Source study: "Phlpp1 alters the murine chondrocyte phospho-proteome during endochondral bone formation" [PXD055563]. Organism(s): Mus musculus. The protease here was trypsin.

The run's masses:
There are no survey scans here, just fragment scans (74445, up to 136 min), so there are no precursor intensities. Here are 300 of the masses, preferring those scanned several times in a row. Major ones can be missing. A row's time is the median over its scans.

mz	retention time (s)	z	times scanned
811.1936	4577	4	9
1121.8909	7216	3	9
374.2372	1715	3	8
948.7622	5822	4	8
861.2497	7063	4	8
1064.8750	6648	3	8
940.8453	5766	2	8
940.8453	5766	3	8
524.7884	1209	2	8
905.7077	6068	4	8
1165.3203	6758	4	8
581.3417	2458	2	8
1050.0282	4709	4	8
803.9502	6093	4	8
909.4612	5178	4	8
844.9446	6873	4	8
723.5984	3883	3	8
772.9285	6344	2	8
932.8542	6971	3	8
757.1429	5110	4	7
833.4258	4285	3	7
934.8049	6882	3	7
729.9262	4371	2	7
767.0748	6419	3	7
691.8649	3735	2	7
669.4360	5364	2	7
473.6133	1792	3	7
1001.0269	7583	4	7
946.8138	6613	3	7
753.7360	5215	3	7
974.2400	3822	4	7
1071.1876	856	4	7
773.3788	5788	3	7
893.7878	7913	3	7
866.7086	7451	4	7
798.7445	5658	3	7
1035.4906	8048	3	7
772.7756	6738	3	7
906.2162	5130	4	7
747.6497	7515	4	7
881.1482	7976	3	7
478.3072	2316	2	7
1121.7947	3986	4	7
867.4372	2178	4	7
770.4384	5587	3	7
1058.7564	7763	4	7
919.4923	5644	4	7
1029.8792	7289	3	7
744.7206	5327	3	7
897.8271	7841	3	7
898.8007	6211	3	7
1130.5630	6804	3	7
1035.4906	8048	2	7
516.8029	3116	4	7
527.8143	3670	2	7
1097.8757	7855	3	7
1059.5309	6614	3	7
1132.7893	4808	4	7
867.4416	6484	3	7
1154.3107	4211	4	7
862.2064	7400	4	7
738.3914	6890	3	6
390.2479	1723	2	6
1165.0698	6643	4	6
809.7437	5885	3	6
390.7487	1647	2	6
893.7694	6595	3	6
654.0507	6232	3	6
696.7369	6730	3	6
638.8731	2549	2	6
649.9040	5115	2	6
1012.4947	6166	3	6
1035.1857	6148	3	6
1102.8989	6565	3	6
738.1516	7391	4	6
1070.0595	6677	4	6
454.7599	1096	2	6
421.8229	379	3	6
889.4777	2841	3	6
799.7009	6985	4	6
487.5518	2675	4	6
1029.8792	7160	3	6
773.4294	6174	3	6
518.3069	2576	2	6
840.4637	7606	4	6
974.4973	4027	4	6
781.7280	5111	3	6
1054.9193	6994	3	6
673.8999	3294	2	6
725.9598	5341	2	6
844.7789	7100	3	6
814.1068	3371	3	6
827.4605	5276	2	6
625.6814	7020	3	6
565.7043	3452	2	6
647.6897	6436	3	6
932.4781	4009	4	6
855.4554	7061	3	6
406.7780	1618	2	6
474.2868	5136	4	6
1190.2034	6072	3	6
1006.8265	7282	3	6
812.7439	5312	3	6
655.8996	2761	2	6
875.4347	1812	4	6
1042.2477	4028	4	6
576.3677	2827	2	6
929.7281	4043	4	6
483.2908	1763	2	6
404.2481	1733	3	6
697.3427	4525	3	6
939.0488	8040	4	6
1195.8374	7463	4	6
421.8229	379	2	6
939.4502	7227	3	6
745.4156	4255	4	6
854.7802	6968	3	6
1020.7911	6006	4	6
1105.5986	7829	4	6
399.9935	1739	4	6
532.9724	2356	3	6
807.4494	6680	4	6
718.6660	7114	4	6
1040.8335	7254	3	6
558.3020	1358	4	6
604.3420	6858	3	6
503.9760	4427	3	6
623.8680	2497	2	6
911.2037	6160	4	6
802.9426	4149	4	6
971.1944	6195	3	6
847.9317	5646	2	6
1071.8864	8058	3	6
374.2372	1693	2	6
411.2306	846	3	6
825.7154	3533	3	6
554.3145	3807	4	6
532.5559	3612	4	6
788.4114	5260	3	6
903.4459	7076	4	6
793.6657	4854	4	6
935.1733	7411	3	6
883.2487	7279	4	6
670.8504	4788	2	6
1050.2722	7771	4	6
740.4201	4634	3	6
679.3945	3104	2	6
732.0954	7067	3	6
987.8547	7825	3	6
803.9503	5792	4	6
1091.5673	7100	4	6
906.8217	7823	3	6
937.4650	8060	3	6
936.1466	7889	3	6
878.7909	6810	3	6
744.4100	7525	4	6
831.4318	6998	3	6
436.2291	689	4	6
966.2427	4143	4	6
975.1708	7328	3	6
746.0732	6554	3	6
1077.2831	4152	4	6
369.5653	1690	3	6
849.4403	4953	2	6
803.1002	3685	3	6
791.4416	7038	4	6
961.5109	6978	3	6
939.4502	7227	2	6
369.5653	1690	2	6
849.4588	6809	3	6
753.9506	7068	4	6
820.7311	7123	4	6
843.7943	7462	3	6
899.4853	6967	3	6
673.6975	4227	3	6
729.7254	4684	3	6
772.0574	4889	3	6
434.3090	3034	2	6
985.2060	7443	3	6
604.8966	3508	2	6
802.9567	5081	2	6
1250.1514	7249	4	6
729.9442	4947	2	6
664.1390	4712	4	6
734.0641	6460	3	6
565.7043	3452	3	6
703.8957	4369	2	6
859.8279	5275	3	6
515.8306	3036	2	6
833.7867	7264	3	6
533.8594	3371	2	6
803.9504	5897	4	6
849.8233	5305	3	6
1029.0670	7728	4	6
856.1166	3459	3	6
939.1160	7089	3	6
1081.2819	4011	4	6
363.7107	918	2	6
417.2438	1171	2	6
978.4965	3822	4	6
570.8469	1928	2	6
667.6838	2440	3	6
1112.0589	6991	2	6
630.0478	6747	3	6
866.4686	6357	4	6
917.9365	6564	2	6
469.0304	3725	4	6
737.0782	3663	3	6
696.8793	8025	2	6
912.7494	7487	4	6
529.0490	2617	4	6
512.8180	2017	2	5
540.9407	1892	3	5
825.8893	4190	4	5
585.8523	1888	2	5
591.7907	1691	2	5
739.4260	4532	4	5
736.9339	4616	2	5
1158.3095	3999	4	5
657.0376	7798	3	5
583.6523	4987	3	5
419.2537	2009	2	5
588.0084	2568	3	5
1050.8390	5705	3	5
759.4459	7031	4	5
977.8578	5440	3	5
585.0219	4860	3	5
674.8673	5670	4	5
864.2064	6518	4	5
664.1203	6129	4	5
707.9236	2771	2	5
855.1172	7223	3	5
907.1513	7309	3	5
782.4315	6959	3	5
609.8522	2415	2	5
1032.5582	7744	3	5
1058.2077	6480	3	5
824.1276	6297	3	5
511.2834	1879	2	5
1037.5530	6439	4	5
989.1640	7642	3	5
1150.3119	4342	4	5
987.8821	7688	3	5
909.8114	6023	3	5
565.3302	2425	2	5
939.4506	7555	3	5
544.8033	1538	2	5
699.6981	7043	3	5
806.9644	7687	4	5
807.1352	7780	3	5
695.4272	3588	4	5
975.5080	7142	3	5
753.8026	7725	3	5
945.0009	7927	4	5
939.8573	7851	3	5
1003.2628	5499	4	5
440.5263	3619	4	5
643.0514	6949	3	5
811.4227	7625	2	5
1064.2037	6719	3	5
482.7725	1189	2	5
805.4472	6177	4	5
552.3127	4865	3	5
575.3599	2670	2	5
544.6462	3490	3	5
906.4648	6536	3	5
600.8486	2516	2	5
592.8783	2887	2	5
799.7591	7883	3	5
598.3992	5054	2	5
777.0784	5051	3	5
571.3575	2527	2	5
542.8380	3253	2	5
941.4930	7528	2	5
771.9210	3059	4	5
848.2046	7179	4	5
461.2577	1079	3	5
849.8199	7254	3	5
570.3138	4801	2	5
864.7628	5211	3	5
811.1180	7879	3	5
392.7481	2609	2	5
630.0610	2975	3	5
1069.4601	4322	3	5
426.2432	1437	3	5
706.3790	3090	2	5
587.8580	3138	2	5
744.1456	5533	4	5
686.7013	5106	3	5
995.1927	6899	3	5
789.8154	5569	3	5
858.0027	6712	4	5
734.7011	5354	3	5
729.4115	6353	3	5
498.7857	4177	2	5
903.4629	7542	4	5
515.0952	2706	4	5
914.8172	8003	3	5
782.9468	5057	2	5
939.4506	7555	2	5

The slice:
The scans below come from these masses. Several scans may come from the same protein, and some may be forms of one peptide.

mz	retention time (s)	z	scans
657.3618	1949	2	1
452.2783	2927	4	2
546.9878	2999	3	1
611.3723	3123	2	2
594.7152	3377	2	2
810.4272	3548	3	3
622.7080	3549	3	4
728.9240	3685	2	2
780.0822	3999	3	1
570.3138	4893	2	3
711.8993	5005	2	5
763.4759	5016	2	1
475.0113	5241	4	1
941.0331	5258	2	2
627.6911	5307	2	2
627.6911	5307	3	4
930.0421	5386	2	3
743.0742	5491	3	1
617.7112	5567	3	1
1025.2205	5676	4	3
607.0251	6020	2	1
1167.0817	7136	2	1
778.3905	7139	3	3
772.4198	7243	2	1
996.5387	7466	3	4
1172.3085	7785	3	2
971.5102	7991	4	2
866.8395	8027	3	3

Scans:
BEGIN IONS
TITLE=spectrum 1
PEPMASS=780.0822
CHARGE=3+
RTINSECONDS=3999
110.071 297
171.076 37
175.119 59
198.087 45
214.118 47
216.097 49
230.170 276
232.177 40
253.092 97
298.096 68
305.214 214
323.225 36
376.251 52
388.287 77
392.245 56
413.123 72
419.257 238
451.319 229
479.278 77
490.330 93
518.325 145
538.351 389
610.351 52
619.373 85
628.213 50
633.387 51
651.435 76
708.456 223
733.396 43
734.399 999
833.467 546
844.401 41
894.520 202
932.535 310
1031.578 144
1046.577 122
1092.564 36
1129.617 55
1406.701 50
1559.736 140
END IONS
Ions assigned: 110.071 [Imm-H] | 198.087 [int NT-H2O] | 214.118 [int VN] | 216.097 [int NT] | 253.092 [int HD] | 298.096 [int C(+57.02)H] | 305.214 [whole tag] | 413.123 [int C(+57.02)HD] | 419.257 [b1] | 451.319 [y1] | 490.330 [a2] | 518.325 [b2] | 538.351 [y2] | 619.373 [b3] | 651.435 [y3] | 708.456 [y4] | 734.399 [b4] | 833.467 [b5] | 844.401 [b13^2] | 894.520 [y6] | 932.535 [b6] | 1031.578 [y7] | 1046.577 [b7] | 1129.617 [b8-H2O] | 1406.701 [y10] | 1559.736 [b11]
Best hit: (+304.21)-NVTDVVNTC(+57.02)HDAGISK(+304.21)
Confidence: 99%
Other candidates: none close
From: RNA-splicing ligase RtcB homolog (Rtcb, Q99LF4)

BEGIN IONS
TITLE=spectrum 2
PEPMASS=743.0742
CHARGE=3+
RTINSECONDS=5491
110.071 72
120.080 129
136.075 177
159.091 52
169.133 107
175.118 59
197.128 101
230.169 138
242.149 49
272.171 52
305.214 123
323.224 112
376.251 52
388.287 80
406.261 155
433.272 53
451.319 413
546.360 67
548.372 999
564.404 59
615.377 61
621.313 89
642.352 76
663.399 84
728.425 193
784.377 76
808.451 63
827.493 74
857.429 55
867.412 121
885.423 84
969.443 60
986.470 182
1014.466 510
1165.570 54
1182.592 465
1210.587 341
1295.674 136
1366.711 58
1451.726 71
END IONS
Ions assigned: 120.080 [Imm-F] | 136.075 [Imm-Y] | 169.133 [int PV-CO] | 197.128 [int PV] | 242.149 [int IAG] | 305.214 [whole tag] | 451.319 [y1] | 548.372 [y2] | 621.313 [b5] | 663.399 [y3] | 784.377 [b6] | 857.429 [a7] | 867.412 [b7-H2O] | 885.423 [b7] | 986.470 [a8] | 1014.466 [b8] | 1182.592 [a10] | 1210.587 [b10] | 1451.726 [b13]
Best hit: RFGPYYTEPVIAGLDPK(+304.21)
Confidence: 99%
Other candidates: none close
From: Proteasome subunit beta type-3 (Psmb3, Q9R1P1)

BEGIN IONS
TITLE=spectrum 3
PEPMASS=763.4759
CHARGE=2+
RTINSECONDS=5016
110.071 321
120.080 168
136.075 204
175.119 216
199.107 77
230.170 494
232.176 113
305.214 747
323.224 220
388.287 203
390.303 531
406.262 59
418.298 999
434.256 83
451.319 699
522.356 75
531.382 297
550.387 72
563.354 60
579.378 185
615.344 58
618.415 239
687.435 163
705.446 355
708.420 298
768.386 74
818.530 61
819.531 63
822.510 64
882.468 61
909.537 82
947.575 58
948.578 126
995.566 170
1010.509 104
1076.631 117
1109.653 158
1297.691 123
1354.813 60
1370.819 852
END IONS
Ions assigned: 305.214 [whole tag] | 390.303 [a1] | 418.298 [b1] | 451.319 [y1] | 531.382 [b2] | 579.378 [y2] | 618.415 [b3] | 687.435 [b4-H2O] | 705.446 [b4] | 708.420 [y3] | 818.530 [b5] | 819.531 [b5+i] | 947.575 [b6] | 995.566 [y6]
Best hit: (+304.21)-IISSIEQK(+304.21)
Confidence: 99%
Other candidates: none close
From: 14-3-3 protein epsilon (Ywhae, P62259)

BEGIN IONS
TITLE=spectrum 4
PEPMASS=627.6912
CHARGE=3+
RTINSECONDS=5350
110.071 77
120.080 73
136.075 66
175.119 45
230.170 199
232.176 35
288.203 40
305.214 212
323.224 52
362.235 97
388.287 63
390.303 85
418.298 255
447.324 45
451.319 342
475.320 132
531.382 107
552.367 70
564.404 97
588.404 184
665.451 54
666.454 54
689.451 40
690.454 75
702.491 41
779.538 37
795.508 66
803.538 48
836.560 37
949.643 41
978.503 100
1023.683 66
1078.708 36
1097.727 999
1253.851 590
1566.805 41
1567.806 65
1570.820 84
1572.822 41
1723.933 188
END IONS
Ions assigned: none
Best hit: none found

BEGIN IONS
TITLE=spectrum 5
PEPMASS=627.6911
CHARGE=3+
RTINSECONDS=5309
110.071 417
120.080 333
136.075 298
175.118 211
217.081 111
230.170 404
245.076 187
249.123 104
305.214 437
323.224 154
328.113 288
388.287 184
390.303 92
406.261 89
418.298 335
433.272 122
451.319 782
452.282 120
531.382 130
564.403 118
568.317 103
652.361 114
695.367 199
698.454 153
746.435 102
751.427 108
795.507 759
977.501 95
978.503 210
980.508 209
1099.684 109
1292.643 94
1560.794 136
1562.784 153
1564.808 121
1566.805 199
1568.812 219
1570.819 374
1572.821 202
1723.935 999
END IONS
Ions assigned: 136.075 [Imm-Y] | 305.214 [whole tag] | 433.272 [b1] | 451.319 [y1] | 564.403 [y2] | 568.317 [y7^2] | 746.435 [b4]
Best hit: (+304.21)-QVVDSAYEVIK(+304.21), carrying a sodium ion in place of a proton (+21.982 Da) at an undetermined site
Confidence: 40%
Other candidates: none close
From: L-lactate dehydrogenase A chain (Ldha, P06151), if the peptide is right

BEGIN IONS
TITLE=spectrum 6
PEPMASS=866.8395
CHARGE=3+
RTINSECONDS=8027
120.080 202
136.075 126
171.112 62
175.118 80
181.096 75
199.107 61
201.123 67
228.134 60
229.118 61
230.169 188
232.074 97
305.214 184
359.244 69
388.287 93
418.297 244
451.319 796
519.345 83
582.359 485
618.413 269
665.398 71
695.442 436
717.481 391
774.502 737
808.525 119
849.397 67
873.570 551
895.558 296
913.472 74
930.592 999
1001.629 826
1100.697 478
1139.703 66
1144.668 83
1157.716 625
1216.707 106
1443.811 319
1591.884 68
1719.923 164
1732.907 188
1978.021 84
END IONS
Ions assigned: 171.112 [int AV] | 201.123 [int TV] | 228.134 [int VGA] | 232.074 [int AC(+57.02)] | 305.214 [whole tag] | 418.297 [b1] | 451.319 [y1] | 519.345 [b2] | 582.359 [y2] | 618.413 [b3] | 695.442 [y3] | 717.481 [b4] | 774.502 [b5] | 808.525 [y4] | 873.570 [b6] | 895.558 [y5] | 930.592 [b7] | 1001.629 [b8] | 1100.697 [b9] | 1139.703 [b10-H2O] | 1157.716 [b10]
Best hit: (+304.21)-ITVVGVGAVGMAC(+57.02)AISILMK(+304.21)
Confidence: 99%
Other candidates: none close
From: L-lactate dehydrogenase A chain (Ldha, P06151)

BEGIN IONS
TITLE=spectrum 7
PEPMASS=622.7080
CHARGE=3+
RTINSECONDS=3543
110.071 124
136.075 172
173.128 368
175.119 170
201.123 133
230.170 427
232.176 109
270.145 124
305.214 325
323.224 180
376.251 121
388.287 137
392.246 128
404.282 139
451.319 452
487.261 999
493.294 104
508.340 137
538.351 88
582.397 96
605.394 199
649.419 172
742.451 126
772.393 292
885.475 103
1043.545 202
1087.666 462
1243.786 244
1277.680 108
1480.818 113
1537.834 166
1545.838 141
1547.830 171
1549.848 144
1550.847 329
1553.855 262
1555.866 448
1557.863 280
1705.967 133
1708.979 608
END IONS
Ions assigned: 136.075 [Imm-Y] | 305.214 [whole tag] | 376.251 [b1] | 451.319 [y1] | 649.419 [y3] | 742.451 [b4-NH3]
Best hit: (+304.21)-ALNRPPTYPTK(+304.21)
Confidence: 90%
Other candidates: none close
From: Eukaryotic translation initiation factor 5 (Eif5, P59325)

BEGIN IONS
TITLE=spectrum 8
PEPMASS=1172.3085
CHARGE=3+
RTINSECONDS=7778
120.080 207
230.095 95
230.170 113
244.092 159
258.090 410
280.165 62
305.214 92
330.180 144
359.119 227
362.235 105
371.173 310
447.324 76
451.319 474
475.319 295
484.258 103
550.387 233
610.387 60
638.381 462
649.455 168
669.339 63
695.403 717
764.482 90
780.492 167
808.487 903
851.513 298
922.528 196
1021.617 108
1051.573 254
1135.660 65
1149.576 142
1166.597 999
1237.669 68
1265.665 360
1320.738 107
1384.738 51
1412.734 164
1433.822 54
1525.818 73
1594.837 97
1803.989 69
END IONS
Ions assigned: 120.080 [Imm-F] | 230.095 [int PC(+57.02)-CO] | 244.092 [int NE] | 258.090 [int PC(+57.02)] | 305.214 [whole tag] | 359.119 [int NED] | 362.235 [b1] | 371.173 [int PC(+57.02)I] | 447.324 [a2] | 451.319 [y1] | 475.319 [b2] | 484.258 [int PC(+57.02)IL] | 550.387 [y2] | 610.387 [a3] | 638.381 [b3] | 649.455 [y3] | 669.339 [int PC(+57.02)ILGQ] | 695.403 [b4] | 764.482 [y4] | 780.492 [a5] | 808.487 [b5] | 851.513 [y5] | 922.528 [b6] | 1021.617 [y7] | 1051.573 [b7] | 1135.660 [y8] | 1149.576 [b8-NH3] | 1166.597 [b8] | 1237.669 [a9] | 1265.665 [b9] | 1320.738 [y10] | 1384.738 [a10] | 1412.734 [b10] | 1433.822 [y11] | 1525.818 [b11] | 1594.837 [b12-H2O] | 1803.989 [y14]
Best hit: (+304.21)-GLYGINEDVFLSVPC(+57.02)ILGQNGISDVVK(+304.21)
Confidence: 99%
Other candidates: none close
From: L-lactate dehydrogenase A chain (Ldha, P06151)

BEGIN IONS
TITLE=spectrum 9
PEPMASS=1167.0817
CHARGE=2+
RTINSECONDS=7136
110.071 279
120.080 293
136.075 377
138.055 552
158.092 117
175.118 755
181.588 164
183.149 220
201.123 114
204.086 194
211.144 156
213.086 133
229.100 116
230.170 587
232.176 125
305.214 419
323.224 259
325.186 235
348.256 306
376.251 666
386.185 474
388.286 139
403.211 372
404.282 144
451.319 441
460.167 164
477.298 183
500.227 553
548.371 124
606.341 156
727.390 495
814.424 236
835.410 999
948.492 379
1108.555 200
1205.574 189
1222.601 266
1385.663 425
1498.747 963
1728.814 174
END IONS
Ions assigned: 120.080 [Imm-F] | 136.075 [Imm-Y] | 158.092 [y1-NH3] | 175.118 [y1] | 183.149 [int PL-CO] | 211.144 [int PL] | 229.100 [int PM] | 305.214 [whole tag] | 325.186 [int PLN] | 348.256 [a1] | 376.251 [b1] | 386.185 [y3-NH3] | 403.211 [y3] | 460.167 [int TEND] | 477.298 [b2] | 500.227 [y4-NH3] | 606.341 [b3] | 727.390 [y6] | 814.424 [y7] | 835.410 [b5] | 948.492 [b6] | 1108.555 [y9] | 1205.574 [y10-NH3] | 1222.601 [y10] | 1385.663 [y11] | 1498.747 [y12]
Best hit: (+304.21)-ATENDIYNFFSPLNPMR
Confidence: 99%
Other candidates: none close
From: Heterogeneous nuclear ribonucleoprotein H2 (Hnrnph2, P70333)

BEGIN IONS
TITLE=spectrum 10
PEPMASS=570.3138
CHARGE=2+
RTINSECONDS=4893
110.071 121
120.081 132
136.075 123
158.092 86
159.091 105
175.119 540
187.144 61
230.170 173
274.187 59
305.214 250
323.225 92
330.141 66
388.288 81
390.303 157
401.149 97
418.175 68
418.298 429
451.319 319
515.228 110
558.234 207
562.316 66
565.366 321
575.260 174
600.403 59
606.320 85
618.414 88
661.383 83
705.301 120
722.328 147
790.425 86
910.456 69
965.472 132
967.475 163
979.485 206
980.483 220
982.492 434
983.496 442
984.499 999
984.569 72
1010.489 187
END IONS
Ions assigned: 120.081 [Imm-F] | 158.092 [y1-NH3] | 175.119 [y1] | 305.214 [whole tag] | 330.141 [y3-NH3] | 390.303 [a1] | 401.149 [int PMGD] | 418.298 [b1] | 558.234 [y5-NH3] | 565.366 [b2] | 575.260 [y5] | 705.301 [y6-NH3] | 722.328 [y6]
Best hit: (+304.21)-IFPMGDR
Confidence: 95%
Other candidates: none close
From: Proteasome subunit beta type-3 (Psmb3, Q9R1P1)

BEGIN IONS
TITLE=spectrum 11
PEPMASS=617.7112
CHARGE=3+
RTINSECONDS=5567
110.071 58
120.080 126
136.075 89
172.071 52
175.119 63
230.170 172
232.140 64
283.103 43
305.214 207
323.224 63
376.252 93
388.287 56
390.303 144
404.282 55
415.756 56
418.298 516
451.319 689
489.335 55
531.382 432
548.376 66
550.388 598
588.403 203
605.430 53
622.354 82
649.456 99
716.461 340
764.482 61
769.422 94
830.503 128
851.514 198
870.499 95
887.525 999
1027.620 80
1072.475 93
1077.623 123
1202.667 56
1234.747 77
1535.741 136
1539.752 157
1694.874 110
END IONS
Compared with scan 8, this peptide measures about 1663.79 Da lighter. Shared peaks include scan 8's y1, y2, y3, y4 and y5.
Ions assigned: 172.071 [int NG] | 305.214 [whole tag] | 390.303 [a1] | 418.298 [b1] | 451.319 [y1] | 531.382 [b2] | 550.388 [y2] | 588.403 [b3] | 649.456 [y3] | 716.461 [b4] | 764.482 [y4] | 830.503 [b5] | 851.514 [y5] | 870.499 [b6-NH3] | 887.525 [b6] | 1202.667 [b9]
Best hit: (+304.21)-ILGQNGISDVVK(+304.21)
Confidence: 99%
Other candidates: none close
From: L-lactate dehydrogenase A chain (Ldha, P06151)

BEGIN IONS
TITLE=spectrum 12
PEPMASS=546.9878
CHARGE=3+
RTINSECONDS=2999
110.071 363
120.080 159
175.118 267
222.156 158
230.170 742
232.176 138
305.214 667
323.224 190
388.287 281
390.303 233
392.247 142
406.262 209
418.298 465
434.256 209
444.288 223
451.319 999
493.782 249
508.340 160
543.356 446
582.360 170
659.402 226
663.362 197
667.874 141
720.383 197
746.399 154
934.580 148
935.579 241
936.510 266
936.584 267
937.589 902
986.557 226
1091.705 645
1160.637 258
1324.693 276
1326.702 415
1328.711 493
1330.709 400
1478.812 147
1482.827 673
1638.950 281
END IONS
Ions assigned: 305.214 [whole tag] | 451.319 [y1] | 493.782 [b6^2] | 543.356 [b2-NH3] | 582.360 [y2] | 986.557 [b6] | 1160.637 [y8-H2O] | 1638.950 [p]
Best hit: (+304.21)-RVPAEEAMK(+304.21)
Confidence: 90%
Other candidates: none close
From: Cyclin-dependent kinase 17 (Cdk17, Q8K0D0)

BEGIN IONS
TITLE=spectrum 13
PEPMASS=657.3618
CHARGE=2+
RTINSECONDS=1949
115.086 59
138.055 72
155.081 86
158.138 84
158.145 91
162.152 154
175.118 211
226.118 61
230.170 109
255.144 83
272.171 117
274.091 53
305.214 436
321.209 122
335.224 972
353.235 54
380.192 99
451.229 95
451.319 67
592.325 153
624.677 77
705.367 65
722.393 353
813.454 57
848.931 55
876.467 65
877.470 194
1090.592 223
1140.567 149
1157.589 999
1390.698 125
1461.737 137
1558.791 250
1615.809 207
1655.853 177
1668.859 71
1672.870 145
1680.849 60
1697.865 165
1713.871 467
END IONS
Ions assigned: 175.118 [y1] | 255.144 [y2-NH3] | 272.171 [y2] | 305.214 [whole tag] | 592.325 [b3] | 705.367 [y7-NH3] | 722.393 [y7]
Best hit: (+304.21)-SAEPGPQAPR
Confidence: 65%
Other candidates: none close
From: E3 SUMO-protein ligase PIAS4 (Pias4, Q9JM05), if the peptide is right

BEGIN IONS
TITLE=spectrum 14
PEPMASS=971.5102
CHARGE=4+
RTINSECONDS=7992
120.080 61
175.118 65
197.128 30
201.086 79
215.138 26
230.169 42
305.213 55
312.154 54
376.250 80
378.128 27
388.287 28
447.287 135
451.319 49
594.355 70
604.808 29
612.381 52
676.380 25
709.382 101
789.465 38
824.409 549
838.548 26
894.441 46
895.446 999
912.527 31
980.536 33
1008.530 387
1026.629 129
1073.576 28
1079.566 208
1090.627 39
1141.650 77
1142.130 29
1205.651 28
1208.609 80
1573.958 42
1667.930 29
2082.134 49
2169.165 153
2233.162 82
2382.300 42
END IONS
Ions assigned: 120.080 [Imm-F] | 175.118 [y1] | 197.128 [int TL-H2O] | 201.086 [int AE] | 215.138 [int TL] | 305.213 [whole tag] | 376.250 [b1] | 378.128 [int FDD] | 447.287 [b2] | 594.355 [b3] | 612.381 [y5-CH4SO] | 676.380 [y5] | 709.382 [b4] | 789.465 [y6] | 824.409 [b5] | 838.548 [y7-CH4SO] | 895.446 [b6] | 980.536 [a7] | 1008.530 [b7] | 1026.629 [y9-CH4SO] | 1073.576 [y15^2] | 1079.566 [b8] | 1090.627 [y9] | 1141.650 [y10-CH4SO] | 1205.651 [y10] | 1208.609 [b9] | 1573.958 [y11-CH4SO] | 2082.134 [y15-CH4SO] | 2169.165 [y16-CH4SO] | 2233.162 [y16]
Best hit: (+304.21)-AAFDDAIAELDTLSEESYK(+304.21)DSTLIM(+15.99)QLLR
Confidence: 99%
Other candidates: none close
From: 14-3-3 protein epsilon (Ywhae, P62259)

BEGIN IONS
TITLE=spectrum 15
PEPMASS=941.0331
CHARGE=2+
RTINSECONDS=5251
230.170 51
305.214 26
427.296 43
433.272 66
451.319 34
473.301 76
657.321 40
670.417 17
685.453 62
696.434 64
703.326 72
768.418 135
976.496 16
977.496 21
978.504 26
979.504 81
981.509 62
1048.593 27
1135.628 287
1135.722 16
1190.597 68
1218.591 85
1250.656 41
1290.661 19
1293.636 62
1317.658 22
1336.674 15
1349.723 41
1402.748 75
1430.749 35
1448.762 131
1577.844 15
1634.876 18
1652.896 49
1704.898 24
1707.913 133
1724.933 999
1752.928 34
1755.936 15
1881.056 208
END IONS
Ions assigned: 305.214 [whole tag] | 433.272 [b1] | 451.319 [y1] | 1048.593 [y6] | 1135.628 [y7] | 1190.597 [a8] | 1218.591 [b8] | 1250.656 [y8] | 1317.658 [b9] | 1349.723 [y9] | 1402.748 [a10] | 1430.749 [b10] | 1881.056 [p]
Best hit: (+304.21)-QVVDSAYEVIK(+304.21) + a sodium ion in place of a proton (+21.982 Da) (site open)
Confidence: 90%
Other candidates: none close
From: L-lactate dehydrogenase A chain (Ldha, P06151)

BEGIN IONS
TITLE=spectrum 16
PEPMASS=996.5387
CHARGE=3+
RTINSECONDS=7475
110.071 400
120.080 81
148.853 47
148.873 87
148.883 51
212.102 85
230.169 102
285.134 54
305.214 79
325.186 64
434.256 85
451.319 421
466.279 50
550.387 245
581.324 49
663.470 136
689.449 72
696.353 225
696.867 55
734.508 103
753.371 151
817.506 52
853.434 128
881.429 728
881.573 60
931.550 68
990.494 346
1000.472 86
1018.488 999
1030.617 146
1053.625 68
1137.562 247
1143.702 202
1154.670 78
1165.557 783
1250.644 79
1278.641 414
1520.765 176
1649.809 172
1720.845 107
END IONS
Ions assigned: 110.071 [Imm-H] | 120.080 [Imm-F] | 285.134 [int HF] | 305.214 [whole tag] | 434.256 [b1] | 451.319 [y1] | 550.387 [y2] | 581.324 [b2] | 663.470 [y3] | 696.353 [b3] | 734.508 [y4] | 753.371 [b4] | 853.434 [a5] | 881.429 [b5] | 881.573 [y5] | 990.494 [a6] | 1000.472 [b6-H2O] | 1018.488 [b6] | 1053.625 [y7] | 1137.562 [a7] | 1154.670 [y8] | 1165.557 [b7] | 1250.644 [a8] | 1278.641 [b8] | 1520.765 [b10] | 1649.809 [b11] | 1720.845 [b12]
Best hit: (+304.21)-EFN(+0.98)GQHFILEEAITGDFALVK(+304.21)
Confidence: 99%
Other candidates: none close
From: Succinyl-CoA:3-ketoacid coenzyme A transferase 1, mitochondrial (Oxct1, Q9D0K2)

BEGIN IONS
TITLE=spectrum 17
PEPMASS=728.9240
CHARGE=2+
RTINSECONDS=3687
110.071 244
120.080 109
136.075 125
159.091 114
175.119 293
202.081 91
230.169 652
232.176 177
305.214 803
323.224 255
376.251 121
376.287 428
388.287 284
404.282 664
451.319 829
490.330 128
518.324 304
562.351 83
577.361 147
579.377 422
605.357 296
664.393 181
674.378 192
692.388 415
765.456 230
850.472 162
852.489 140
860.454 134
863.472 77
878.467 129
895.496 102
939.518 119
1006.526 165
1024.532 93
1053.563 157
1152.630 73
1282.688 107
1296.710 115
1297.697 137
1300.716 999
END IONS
Ions assigned: 159.091 [Imm-W] | 202.081 [int NS] | 305.214 [whole tag] | 376.287 [a1] | 404.282 [b1] | 451.319 [y1] | 490.330 [a2] | 518.324 [b2] | 562.351 [y2-NH3] | 577.361 [a3] | 579.377 [y2] | 605.357 [b3] | 664.393 [a4] | 674.378 [b4-H2O] | 692.388 [b4] | 765.456 [y3] | 850.472 [a5] | 852.489 [y4] | 860.454 [b5-H2O] | 878.467 [b5] | 939.518 [y5] | 1006.526 [b6] | 1053.563 [y6]
Best hit: (+304.21)-VNSSWQK(+304.21)
Confidence: 99%
Other candidates: none close
From: Pyridoxal phosphate homeostasis protein (Plpbp, Q9Z2Y8)

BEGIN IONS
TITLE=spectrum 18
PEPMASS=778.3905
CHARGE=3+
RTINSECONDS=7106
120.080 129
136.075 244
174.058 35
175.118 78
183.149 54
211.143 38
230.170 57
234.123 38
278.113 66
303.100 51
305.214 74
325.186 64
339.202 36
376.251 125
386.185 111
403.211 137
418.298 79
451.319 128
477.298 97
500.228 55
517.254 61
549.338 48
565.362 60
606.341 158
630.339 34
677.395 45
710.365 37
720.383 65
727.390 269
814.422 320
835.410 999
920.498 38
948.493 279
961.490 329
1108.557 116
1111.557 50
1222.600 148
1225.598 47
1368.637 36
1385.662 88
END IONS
The same neutral mass as scan 9, in a different charge state. Recurring here: scan 9's b6, y1, y3, y6, y7, y9, y10 and y11.
Ions assigned: 120.080 [Imm-F] | 136.075 [Imm-Y] | 175.118 [y1] | 183.149 [int PL-CO] | 211.143 [int PL] | 278.113 [int YN] | 305.214 [whole tag] | 325.186 [int PLN] | 376.251 [b1] | 386.185 [y3-NH3] | 403.211 [y3] | 477.298 [b2] | 500.228 [y4-NH3] | 517.254 [y4] | 606.341 [b3] | 630.339 [y5] | 710.365 [y6-NH3] | 720.383 [b4] | 727.390 [y6] | 814.422 [y7] | 835.410 [b5] | 920.498 [a6] | 948.493 [b6] | 961.490 [y8] | 1108.557 [y9] | 1111.557 [b7] | 1222.600 [y10] | 1225.598 [b8] | 1368.637 [y11-NH3] | 1385.662 [y11]
Best hit: (+304.21)-ATENDIYNFFSPLNPMR
Confidence: 99%
Other candidates: none close
From: Heterogeneous nuclear ribonucleoprotein H2 (Hnrnph2, P70333)

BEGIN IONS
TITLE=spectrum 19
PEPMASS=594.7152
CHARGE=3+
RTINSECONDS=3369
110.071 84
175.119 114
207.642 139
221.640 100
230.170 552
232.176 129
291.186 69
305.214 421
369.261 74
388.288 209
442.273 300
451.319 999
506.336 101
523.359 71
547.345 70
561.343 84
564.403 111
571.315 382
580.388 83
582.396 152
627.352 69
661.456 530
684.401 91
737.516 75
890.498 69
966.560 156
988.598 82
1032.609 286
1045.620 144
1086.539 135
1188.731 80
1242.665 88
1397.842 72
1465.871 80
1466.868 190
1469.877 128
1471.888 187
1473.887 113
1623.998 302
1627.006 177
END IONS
Ions assigned: 305.214 [whole tag] | 369.261 [b1^2] | 451.319 [y1] | 561.343 [b5^2] | 564.403 [y2] | 661.456 [y3] | 737.516 [b1] | 988.598 [y6] | 1045.620 [y7]
Best hit: (+304.21)-K(+304.21)GPTEPLK(+304.21)
Confidence: 99%
Other candidates: none close
From: Pyridoxal phosphate homeostasis protein (Plpbp, Q9Z2Y8)

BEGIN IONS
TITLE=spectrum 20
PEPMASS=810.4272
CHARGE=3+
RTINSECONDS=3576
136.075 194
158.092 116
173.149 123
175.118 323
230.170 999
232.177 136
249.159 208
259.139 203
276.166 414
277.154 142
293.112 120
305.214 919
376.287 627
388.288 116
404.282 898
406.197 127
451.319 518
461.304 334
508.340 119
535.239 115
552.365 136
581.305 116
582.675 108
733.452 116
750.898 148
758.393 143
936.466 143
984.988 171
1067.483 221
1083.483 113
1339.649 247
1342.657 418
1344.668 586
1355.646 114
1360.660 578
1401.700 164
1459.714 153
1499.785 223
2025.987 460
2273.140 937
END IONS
Ions assigned: none
Best hit: no confident match

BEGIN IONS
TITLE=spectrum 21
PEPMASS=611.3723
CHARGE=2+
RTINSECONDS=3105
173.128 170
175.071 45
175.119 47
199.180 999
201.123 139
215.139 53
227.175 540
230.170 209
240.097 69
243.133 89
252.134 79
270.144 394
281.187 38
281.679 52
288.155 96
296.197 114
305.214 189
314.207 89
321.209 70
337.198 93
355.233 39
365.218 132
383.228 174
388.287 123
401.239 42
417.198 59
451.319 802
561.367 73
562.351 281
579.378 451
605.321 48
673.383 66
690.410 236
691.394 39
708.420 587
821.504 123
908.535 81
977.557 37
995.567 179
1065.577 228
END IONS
Relative to scan 3, the neutral mass is about 304.21 Da lighter. The peaks in common include that scan's y1, y2, y3 and y6. Moved by the same mass: scan 3's b2 to 227.175, b3 to 314.207, b4 to 401.239.
Ions assigned: 173.128 [int IS-CO] | 175.071 [int SS] | 199.180 [a2] | 201.123 [int IS] | 215.139 [int IE-CO] | 227.175 [b2] | 243.133 [int IE] | 270.144 [int ISS-H2O] | 288.155 [int ISS] | 296.197 [b3-H2O] | 305.214 [whole tag] | 314.207 [b3] | 383.228 [b4-H2O] | 401.239 [b4] | 417.198 [int SSIE] | 451.319 [y1] | 561.367 [y2-H2O] | 562.351 [y2-NH3] | 579.378 [y2] | 690.410 [y3-H2O] | 691.394 [y3-NH3] | 708.420 [y3] | 821.504 [y4] | 908.535 [y5] | 977.557 [y6-H2O] | 995.567 [y6]
Best hit: IISSIEQK(+304.21)
Confidence: 99%
Other candidates: none close
From: 14-3-3 protein epsilon (Ywhae, P62259)

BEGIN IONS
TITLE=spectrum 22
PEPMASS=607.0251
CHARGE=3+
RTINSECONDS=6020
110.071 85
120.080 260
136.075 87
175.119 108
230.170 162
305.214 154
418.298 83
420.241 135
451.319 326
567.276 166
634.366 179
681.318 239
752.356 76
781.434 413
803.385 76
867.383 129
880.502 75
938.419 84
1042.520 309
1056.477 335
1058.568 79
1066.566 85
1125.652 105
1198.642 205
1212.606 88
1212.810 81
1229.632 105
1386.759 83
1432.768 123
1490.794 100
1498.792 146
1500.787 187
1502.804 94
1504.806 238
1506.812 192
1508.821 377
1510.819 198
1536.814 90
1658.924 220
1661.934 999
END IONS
Ions assigned: 305.214 [whole tag] | 451.319 [y1] | 1198.642 [b8]
Best hit: (+304.21)-TVIVNMVDVAK(+304.21) + a sodium ion in place of a proton (+21.982 Da) (site open)
Confidence: 25%
Other candidates: (+304.21)-ILSRRLEENTQR (prob. 5%)
The fragments do not clearly separate these candidates.
From: Eukaryotic translation initiation factor 5 (Eif5, P59325), if the peptide is right

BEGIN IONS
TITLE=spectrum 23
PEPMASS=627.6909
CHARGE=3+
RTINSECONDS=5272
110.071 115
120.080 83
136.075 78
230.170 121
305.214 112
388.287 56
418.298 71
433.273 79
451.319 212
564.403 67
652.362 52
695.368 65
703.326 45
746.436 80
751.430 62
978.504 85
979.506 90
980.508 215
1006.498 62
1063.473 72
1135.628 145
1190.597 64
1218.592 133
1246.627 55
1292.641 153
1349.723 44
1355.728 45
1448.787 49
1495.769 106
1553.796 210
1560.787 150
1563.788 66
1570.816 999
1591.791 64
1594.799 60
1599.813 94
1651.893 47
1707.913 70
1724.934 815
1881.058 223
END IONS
Ions assigned: none
Best hit: no confident match

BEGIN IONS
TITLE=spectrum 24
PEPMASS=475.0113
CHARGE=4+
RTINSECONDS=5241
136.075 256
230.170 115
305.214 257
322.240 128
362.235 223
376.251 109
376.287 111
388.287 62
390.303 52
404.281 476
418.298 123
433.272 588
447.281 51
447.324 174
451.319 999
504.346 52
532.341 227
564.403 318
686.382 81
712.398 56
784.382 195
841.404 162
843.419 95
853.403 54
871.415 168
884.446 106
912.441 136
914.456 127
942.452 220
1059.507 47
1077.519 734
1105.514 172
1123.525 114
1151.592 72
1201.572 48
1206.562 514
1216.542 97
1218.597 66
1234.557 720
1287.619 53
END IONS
Against scan 15, the neutral mass is about 15.96 Da heavier. Shared peaks include scan 15's b1 and y1. Shifted by that mass: that scan's b8 to 1234.557.
Ions assigned: 136.075 [Imm-Y] | 305.214 [whole tag] | 433.272 [b1] | 451.319 [y1] | 504.346 [a2] | 532.341 [b2] | 564.403 [y2] | 784.382 [b4] | 843.419 [a5] | 853.403 [b5-H2O] | 871.415 [b5] | 914.456 [a6] | 942.452 [b6] | 1077.519 [a7] | 1105.514 [b7] | 1206.562 [a8] | 1216.542 [b8-H2O] | 1234.557 [b8]
Best hit: (+304.21)-QVVDSAYEVIK(+304.21) plus a calcium ion in place of two protons (+37.947 Da), site not determined
Confidence: 90%
Other candidates: none close
From: L-lactate dehydrogenase A chain (Ldha, P06151)

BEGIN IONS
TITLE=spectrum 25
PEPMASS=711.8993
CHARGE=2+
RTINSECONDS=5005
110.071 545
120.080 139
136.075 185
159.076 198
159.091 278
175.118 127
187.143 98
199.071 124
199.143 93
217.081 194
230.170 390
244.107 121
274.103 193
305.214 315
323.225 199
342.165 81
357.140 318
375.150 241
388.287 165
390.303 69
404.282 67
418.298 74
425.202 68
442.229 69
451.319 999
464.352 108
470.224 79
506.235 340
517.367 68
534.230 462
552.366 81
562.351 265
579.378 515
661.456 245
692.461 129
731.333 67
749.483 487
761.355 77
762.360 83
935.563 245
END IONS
Ions assigned: 159.076 [b2] | 159.091 [Imm-W] | 199.071 [int DT-H2O] | 217.081 [int DT] | 244.107 [int WG] | 274.103 [b3] | 305.214 [whole tag] | 357.140 [b4-H2O] | 375.150 [b4] | 451.319 [y1] | 470.224 [b5-H2O] | 562.351 [y2-NH3] | 579.378 [y2] | 692.461 [y3] | 731.333 [b7] | 749.483 [y4] | 935.563 [y5]
Best hit: SADTLWGIQK(+304.21)
Confidence: 99%
Other candidates: none close
From: L-lactate dehydrogenase A chain (Ldha, P06151)

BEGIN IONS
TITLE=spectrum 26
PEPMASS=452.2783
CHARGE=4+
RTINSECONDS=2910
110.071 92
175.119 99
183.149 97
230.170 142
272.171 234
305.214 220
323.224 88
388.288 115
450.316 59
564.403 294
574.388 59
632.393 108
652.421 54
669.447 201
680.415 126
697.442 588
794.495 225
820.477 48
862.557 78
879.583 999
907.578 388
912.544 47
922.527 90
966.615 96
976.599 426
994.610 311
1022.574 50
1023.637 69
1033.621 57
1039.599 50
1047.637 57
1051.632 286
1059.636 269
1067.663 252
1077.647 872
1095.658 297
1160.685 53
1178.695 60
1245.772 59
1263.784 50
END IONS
Ions assigned: 110.071 [Imm-H] | 305.214 [whole tag] | 564.403 [y2] | 669.447 [a3] | 680.415 [b3-NH3] | 697.442 [b3] | 794.495 [b4] | 879.583 [a5] | 907.578 [b5] | 966.615 [a6] | 976.599 [b6-H2O] | 994.610 [b6] | 1067.663 [a7] | 1077.647 [b7-H2O] | 1095.658 [b7] | 1178.695 [b8-CH4SO]
Best hit: (+304.21)-RVHPISTM(+15.99)IK(+304.21)
Confidence: 99%
Other candidates: none close
From: L-lactate dehydrogenase A chain (Ldha, P06151)

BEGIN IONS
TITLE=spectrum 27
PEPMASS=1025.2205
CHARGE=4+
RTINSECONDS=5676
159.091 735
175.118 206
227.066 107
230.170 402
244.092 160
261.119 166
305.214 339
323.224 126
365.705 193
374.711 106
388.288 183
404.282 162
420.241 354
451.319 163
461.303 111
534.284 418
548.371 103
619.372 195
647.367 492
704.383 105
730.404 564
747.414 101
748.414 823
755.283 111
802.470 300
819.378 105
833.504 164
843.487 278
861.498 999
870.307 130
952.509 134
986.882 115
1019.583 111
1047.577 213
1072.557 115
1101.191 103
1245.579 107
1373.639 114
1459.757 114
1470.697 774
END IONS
Ions assigned: 159.091 [Imm-W] | 244.092 [y2-NH3] | 261.119 [y2] | 305.214 [whole tag] | 420.241 [b1] | 534.284 [b2] | 619.372 [a3] | 647.367 [b3] | 730.404 [b4-H2O] | 748.414 [b4] | 755.283 [y6] | 833.504 [a5] | 843.487 [b5-H2O] | 861.498 [b5] | 870.307 [y7] | 1019.583 [a6] | 1047.577 [b6]
Best hit: (+304.21)-DNLTLWTSDM(+15.99)QGDGEEQNK(+304.21)EALQDVEDENQ and a sodium ion in place of a proton (+21.982 Da), position not fixed by the fragments
Confidence: 40%
Other candidates: none close
From: 14-3-3 protein epsilon (Ywhae, P62259), if the peptide is right

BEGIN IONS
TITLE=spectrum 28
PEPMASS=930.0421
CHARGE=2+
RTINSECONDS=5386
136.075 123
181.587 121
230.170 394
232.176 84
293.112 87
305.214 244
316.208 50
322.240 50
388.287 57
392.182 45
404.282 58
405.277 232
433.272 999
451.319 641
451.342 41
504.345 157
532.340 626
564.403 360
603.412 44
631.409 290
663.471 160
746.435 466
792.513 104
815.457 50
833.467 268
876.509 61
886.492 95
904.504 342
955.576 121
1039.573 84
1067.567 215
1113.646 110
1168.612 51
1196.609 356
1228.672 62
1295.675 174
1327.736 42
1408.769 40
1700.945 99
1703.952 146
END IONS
Compared with scan 15, this peptide measures about 21.98 Da lighter. Recurring here: that scan's b1 and y1. Shifted by that mass: scan 15's b8 to 1196.609, b9 to 1295.675, b10 to 1408.769, y7 to 1113.646, y8 to 1228.672.
Ions assigned: 136.075 [Imm-Y] | 293.112 [int YE] | 305.214 [whole tag] | 392.182 [int YEV] | 405.277 [a1] | 433.272 [b1] | 451.319 [y1] | 504.345 [a2] | 532.340 [b2] | 564.403 [y2] | 603.412 [a3] | 631.409 [b3] | 663.471 [y3] | 746.435 [b4] | 792.513 [y4] | 815.457 [b5-H2O] | 833.467 [b5] | 876.509 [a6] | 886.492 [b6-H2O] | 904.504 [b6] | 955.576 [y5] | 1039.573 [a7] | 1067.567 [b7] | 1113.646 [y7] | 1168.612 [a8] | 1196.609 [b8] | 1228.672 [y8] | 1295.675 [b9] | 1327.736 [y9] | 1408.769 [b10]
Best hit: (+304.21)-QVVDSAYEVIK(+304.21)
Confidence: 99%
Other candidates: none close
From: L-lactate dehydrogenase A chain (Ldha, P06151)

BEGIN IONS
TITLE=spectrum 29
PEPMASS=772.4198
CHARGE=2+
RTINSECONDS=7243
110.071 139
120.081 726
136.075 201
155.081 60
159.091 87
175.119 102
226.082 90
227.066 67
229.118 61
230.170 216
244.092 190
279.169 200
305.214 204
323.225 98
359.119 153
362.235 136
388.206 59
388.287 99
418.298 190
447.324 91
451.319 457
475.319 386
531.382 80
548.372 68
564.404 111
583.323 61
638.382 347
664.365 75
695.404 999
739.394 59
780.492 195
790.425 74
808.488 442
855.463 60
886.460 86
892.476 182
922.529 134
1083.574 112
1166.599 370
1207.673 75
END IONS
Relative to scan 8, this peptide measures about 1971.08 Da lighter. The peaks in common include scan 8's b1, b2, b3, b4, b5, b6 and b8.
Ions assigned: 120.081 [Imm-F] | 136.075 [Imm-Y] | 226.082 [int NE-H2O] | 244.092 [int NE] | 279.169 [y2] | 305.214 [whole tag] | 359.119 [int NED] | 362.235 [b1] | 447.324 [a2] | 475.319 [b2] | 638.382 [b3] | 695.404 [b4] | 780.492 [a5] | 808.488 [b5] | 922.529 [b6] | 1166.599 [b8]
Best hit: (+304.21)-GLYGINEDVFL
Confidence: 99%
Other candidates: none close
From: L-lactate dehydrogenase A chain (Ldha, P06151)

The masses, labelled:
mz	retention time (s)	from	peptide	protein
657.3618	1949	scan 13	(+304.21)-SAEPGPQAPR (uncertain)	Pias4, if the peptide is right
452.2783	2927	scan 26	(+304.21)-RVHPISTM(+15.99)IK(+304.21)	Ldha
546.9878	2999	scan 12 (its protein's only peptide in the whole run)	(+304.21)-RVPAEEAMK(+304.21)	Cdk17 (rests on one peptide)
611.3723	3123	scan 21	IISSIEQK(+304.21)	Ywhae
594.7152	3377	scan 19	(+304.21)-K(+304.21)GPTEPLK(+304.21)	Plpbp
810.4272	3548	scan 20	unassigned	-
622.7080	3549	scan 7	(+304.21)-ALNRPPTYPTK(+304.21)	Eif5
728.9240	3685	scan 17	(+304.21)-VNSSWQK(+304.21)	Plpbp
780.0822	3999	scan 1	(+304.21)-NVTDVVNTC(+57.02)HDAGISK(+304.21)	Rtcb
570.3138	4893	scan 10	(+304.21)-IFPMGDR	Psmb3
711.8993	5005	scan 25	SADTLWGIQK(+304.21)	Ldha
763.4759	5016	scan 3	(+304.21)-IISSIEQK(+304.21)	Ywhae
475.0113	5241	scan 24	(+304.21)-QVVDSAYEVIK(+304.21), carrying a calcium ion in place of two protons (+37.947 Da) at an undetermined site	Ldha
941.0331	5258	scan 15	(+304.21)-QVVDSAYEVIK(+304.21) + a sodium ion in place of a proton (+21.982 Da) (site open)	Ldha
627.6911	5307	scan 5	(+304.21)-QVVDSAYEVIK(+304.21) + a sodium ion in place of a proton (+21.982 Da) (site open) (only a guess)	Ldha, if the peptide is right
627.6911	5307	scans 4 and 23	unassigned	-
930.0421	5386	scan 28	(+304.21)-QVVDSAYEVIK(+304.21)	Ldha
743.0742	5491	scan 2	RFGPYYTEPVIAGLDPK(+304.21)	Psmb3
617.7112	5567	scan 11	(+304.21)-ILGQNGISDVVK(+304.21)	Ldha
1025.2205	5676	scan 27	(+304.21)-DNLTLWTSDM(+15.99)QGDGEEQNK(+304.21)EALQDVEDENQ plus a sodium ion in place of a proton (+21.982 Da), site not determined (only a guess)	Ywhae, if the peptide is right
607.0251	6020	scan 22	(+304.21)-TVIVNMVDVAK(+304.21) and a sodium ion in place of a proton (+21.982 Da), position not fixed by the fragments (only a guess)	Eif5, if the peptide is right
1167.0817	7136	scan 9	(+304.21)-ATENDIYNFFSPLNPMR	Hnrnph2
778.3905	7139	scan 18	(+304.21)-ATENDIYNFFSPLNPMR	Hnrnph2
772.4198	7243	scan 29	(+304.21)-GLYGINEDVFL	Ldha
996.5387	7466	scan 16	(+304.21)-EFN(+0.98)GQHFILEEAITGDFALVK(+304.21)	Oxct1
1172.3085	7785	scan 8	(+304.21)-GLYGINEDVFLSVPC(+57.02)ILGQNGISDVVK(+304.21)	Ldha
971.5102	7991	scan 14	(+304.21)-AAFDDAIAELDTLSEESYK(+304.21)DSTLIM(+15.99)QLLR	Ywhae
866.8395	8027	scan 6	(+304.21)-ITVVGVGAVGMAC(+57.02)AISILMK(+304.21)	Ldha

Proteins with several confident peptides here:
- Scans 2 and 10: 2 peptides of Proteasome subunit beta type-3 (Psmb3, Q9R1P1). These scans cover residues 42-48 and 99-115 of its 205 residues.
- Scans 3, 14 and 21: 2 peptides of 14-3-3 protein epsilon (Ywhae, P62259). These scans cover residues 62-69 and 197-225 of its 255 residues. Scan 27 may belong here too.
- Scans 6, 8, 11, 15, 24, 25, 26, 28 and 29: 7 peptides of L-lactate dehydrogenase A chain (Ldha, P06151). These scans cover residues 23-42, 233-243, 269-305 and 319-328 of its 332 residues. Scan 5 may belong here too.
- Scans 17 and 19: 2 peptides of Pyridoxal phosphate homeostasis protein (Plpbp, Q9Z2Y8). These scans cover residues 126-140 of its 274 residues.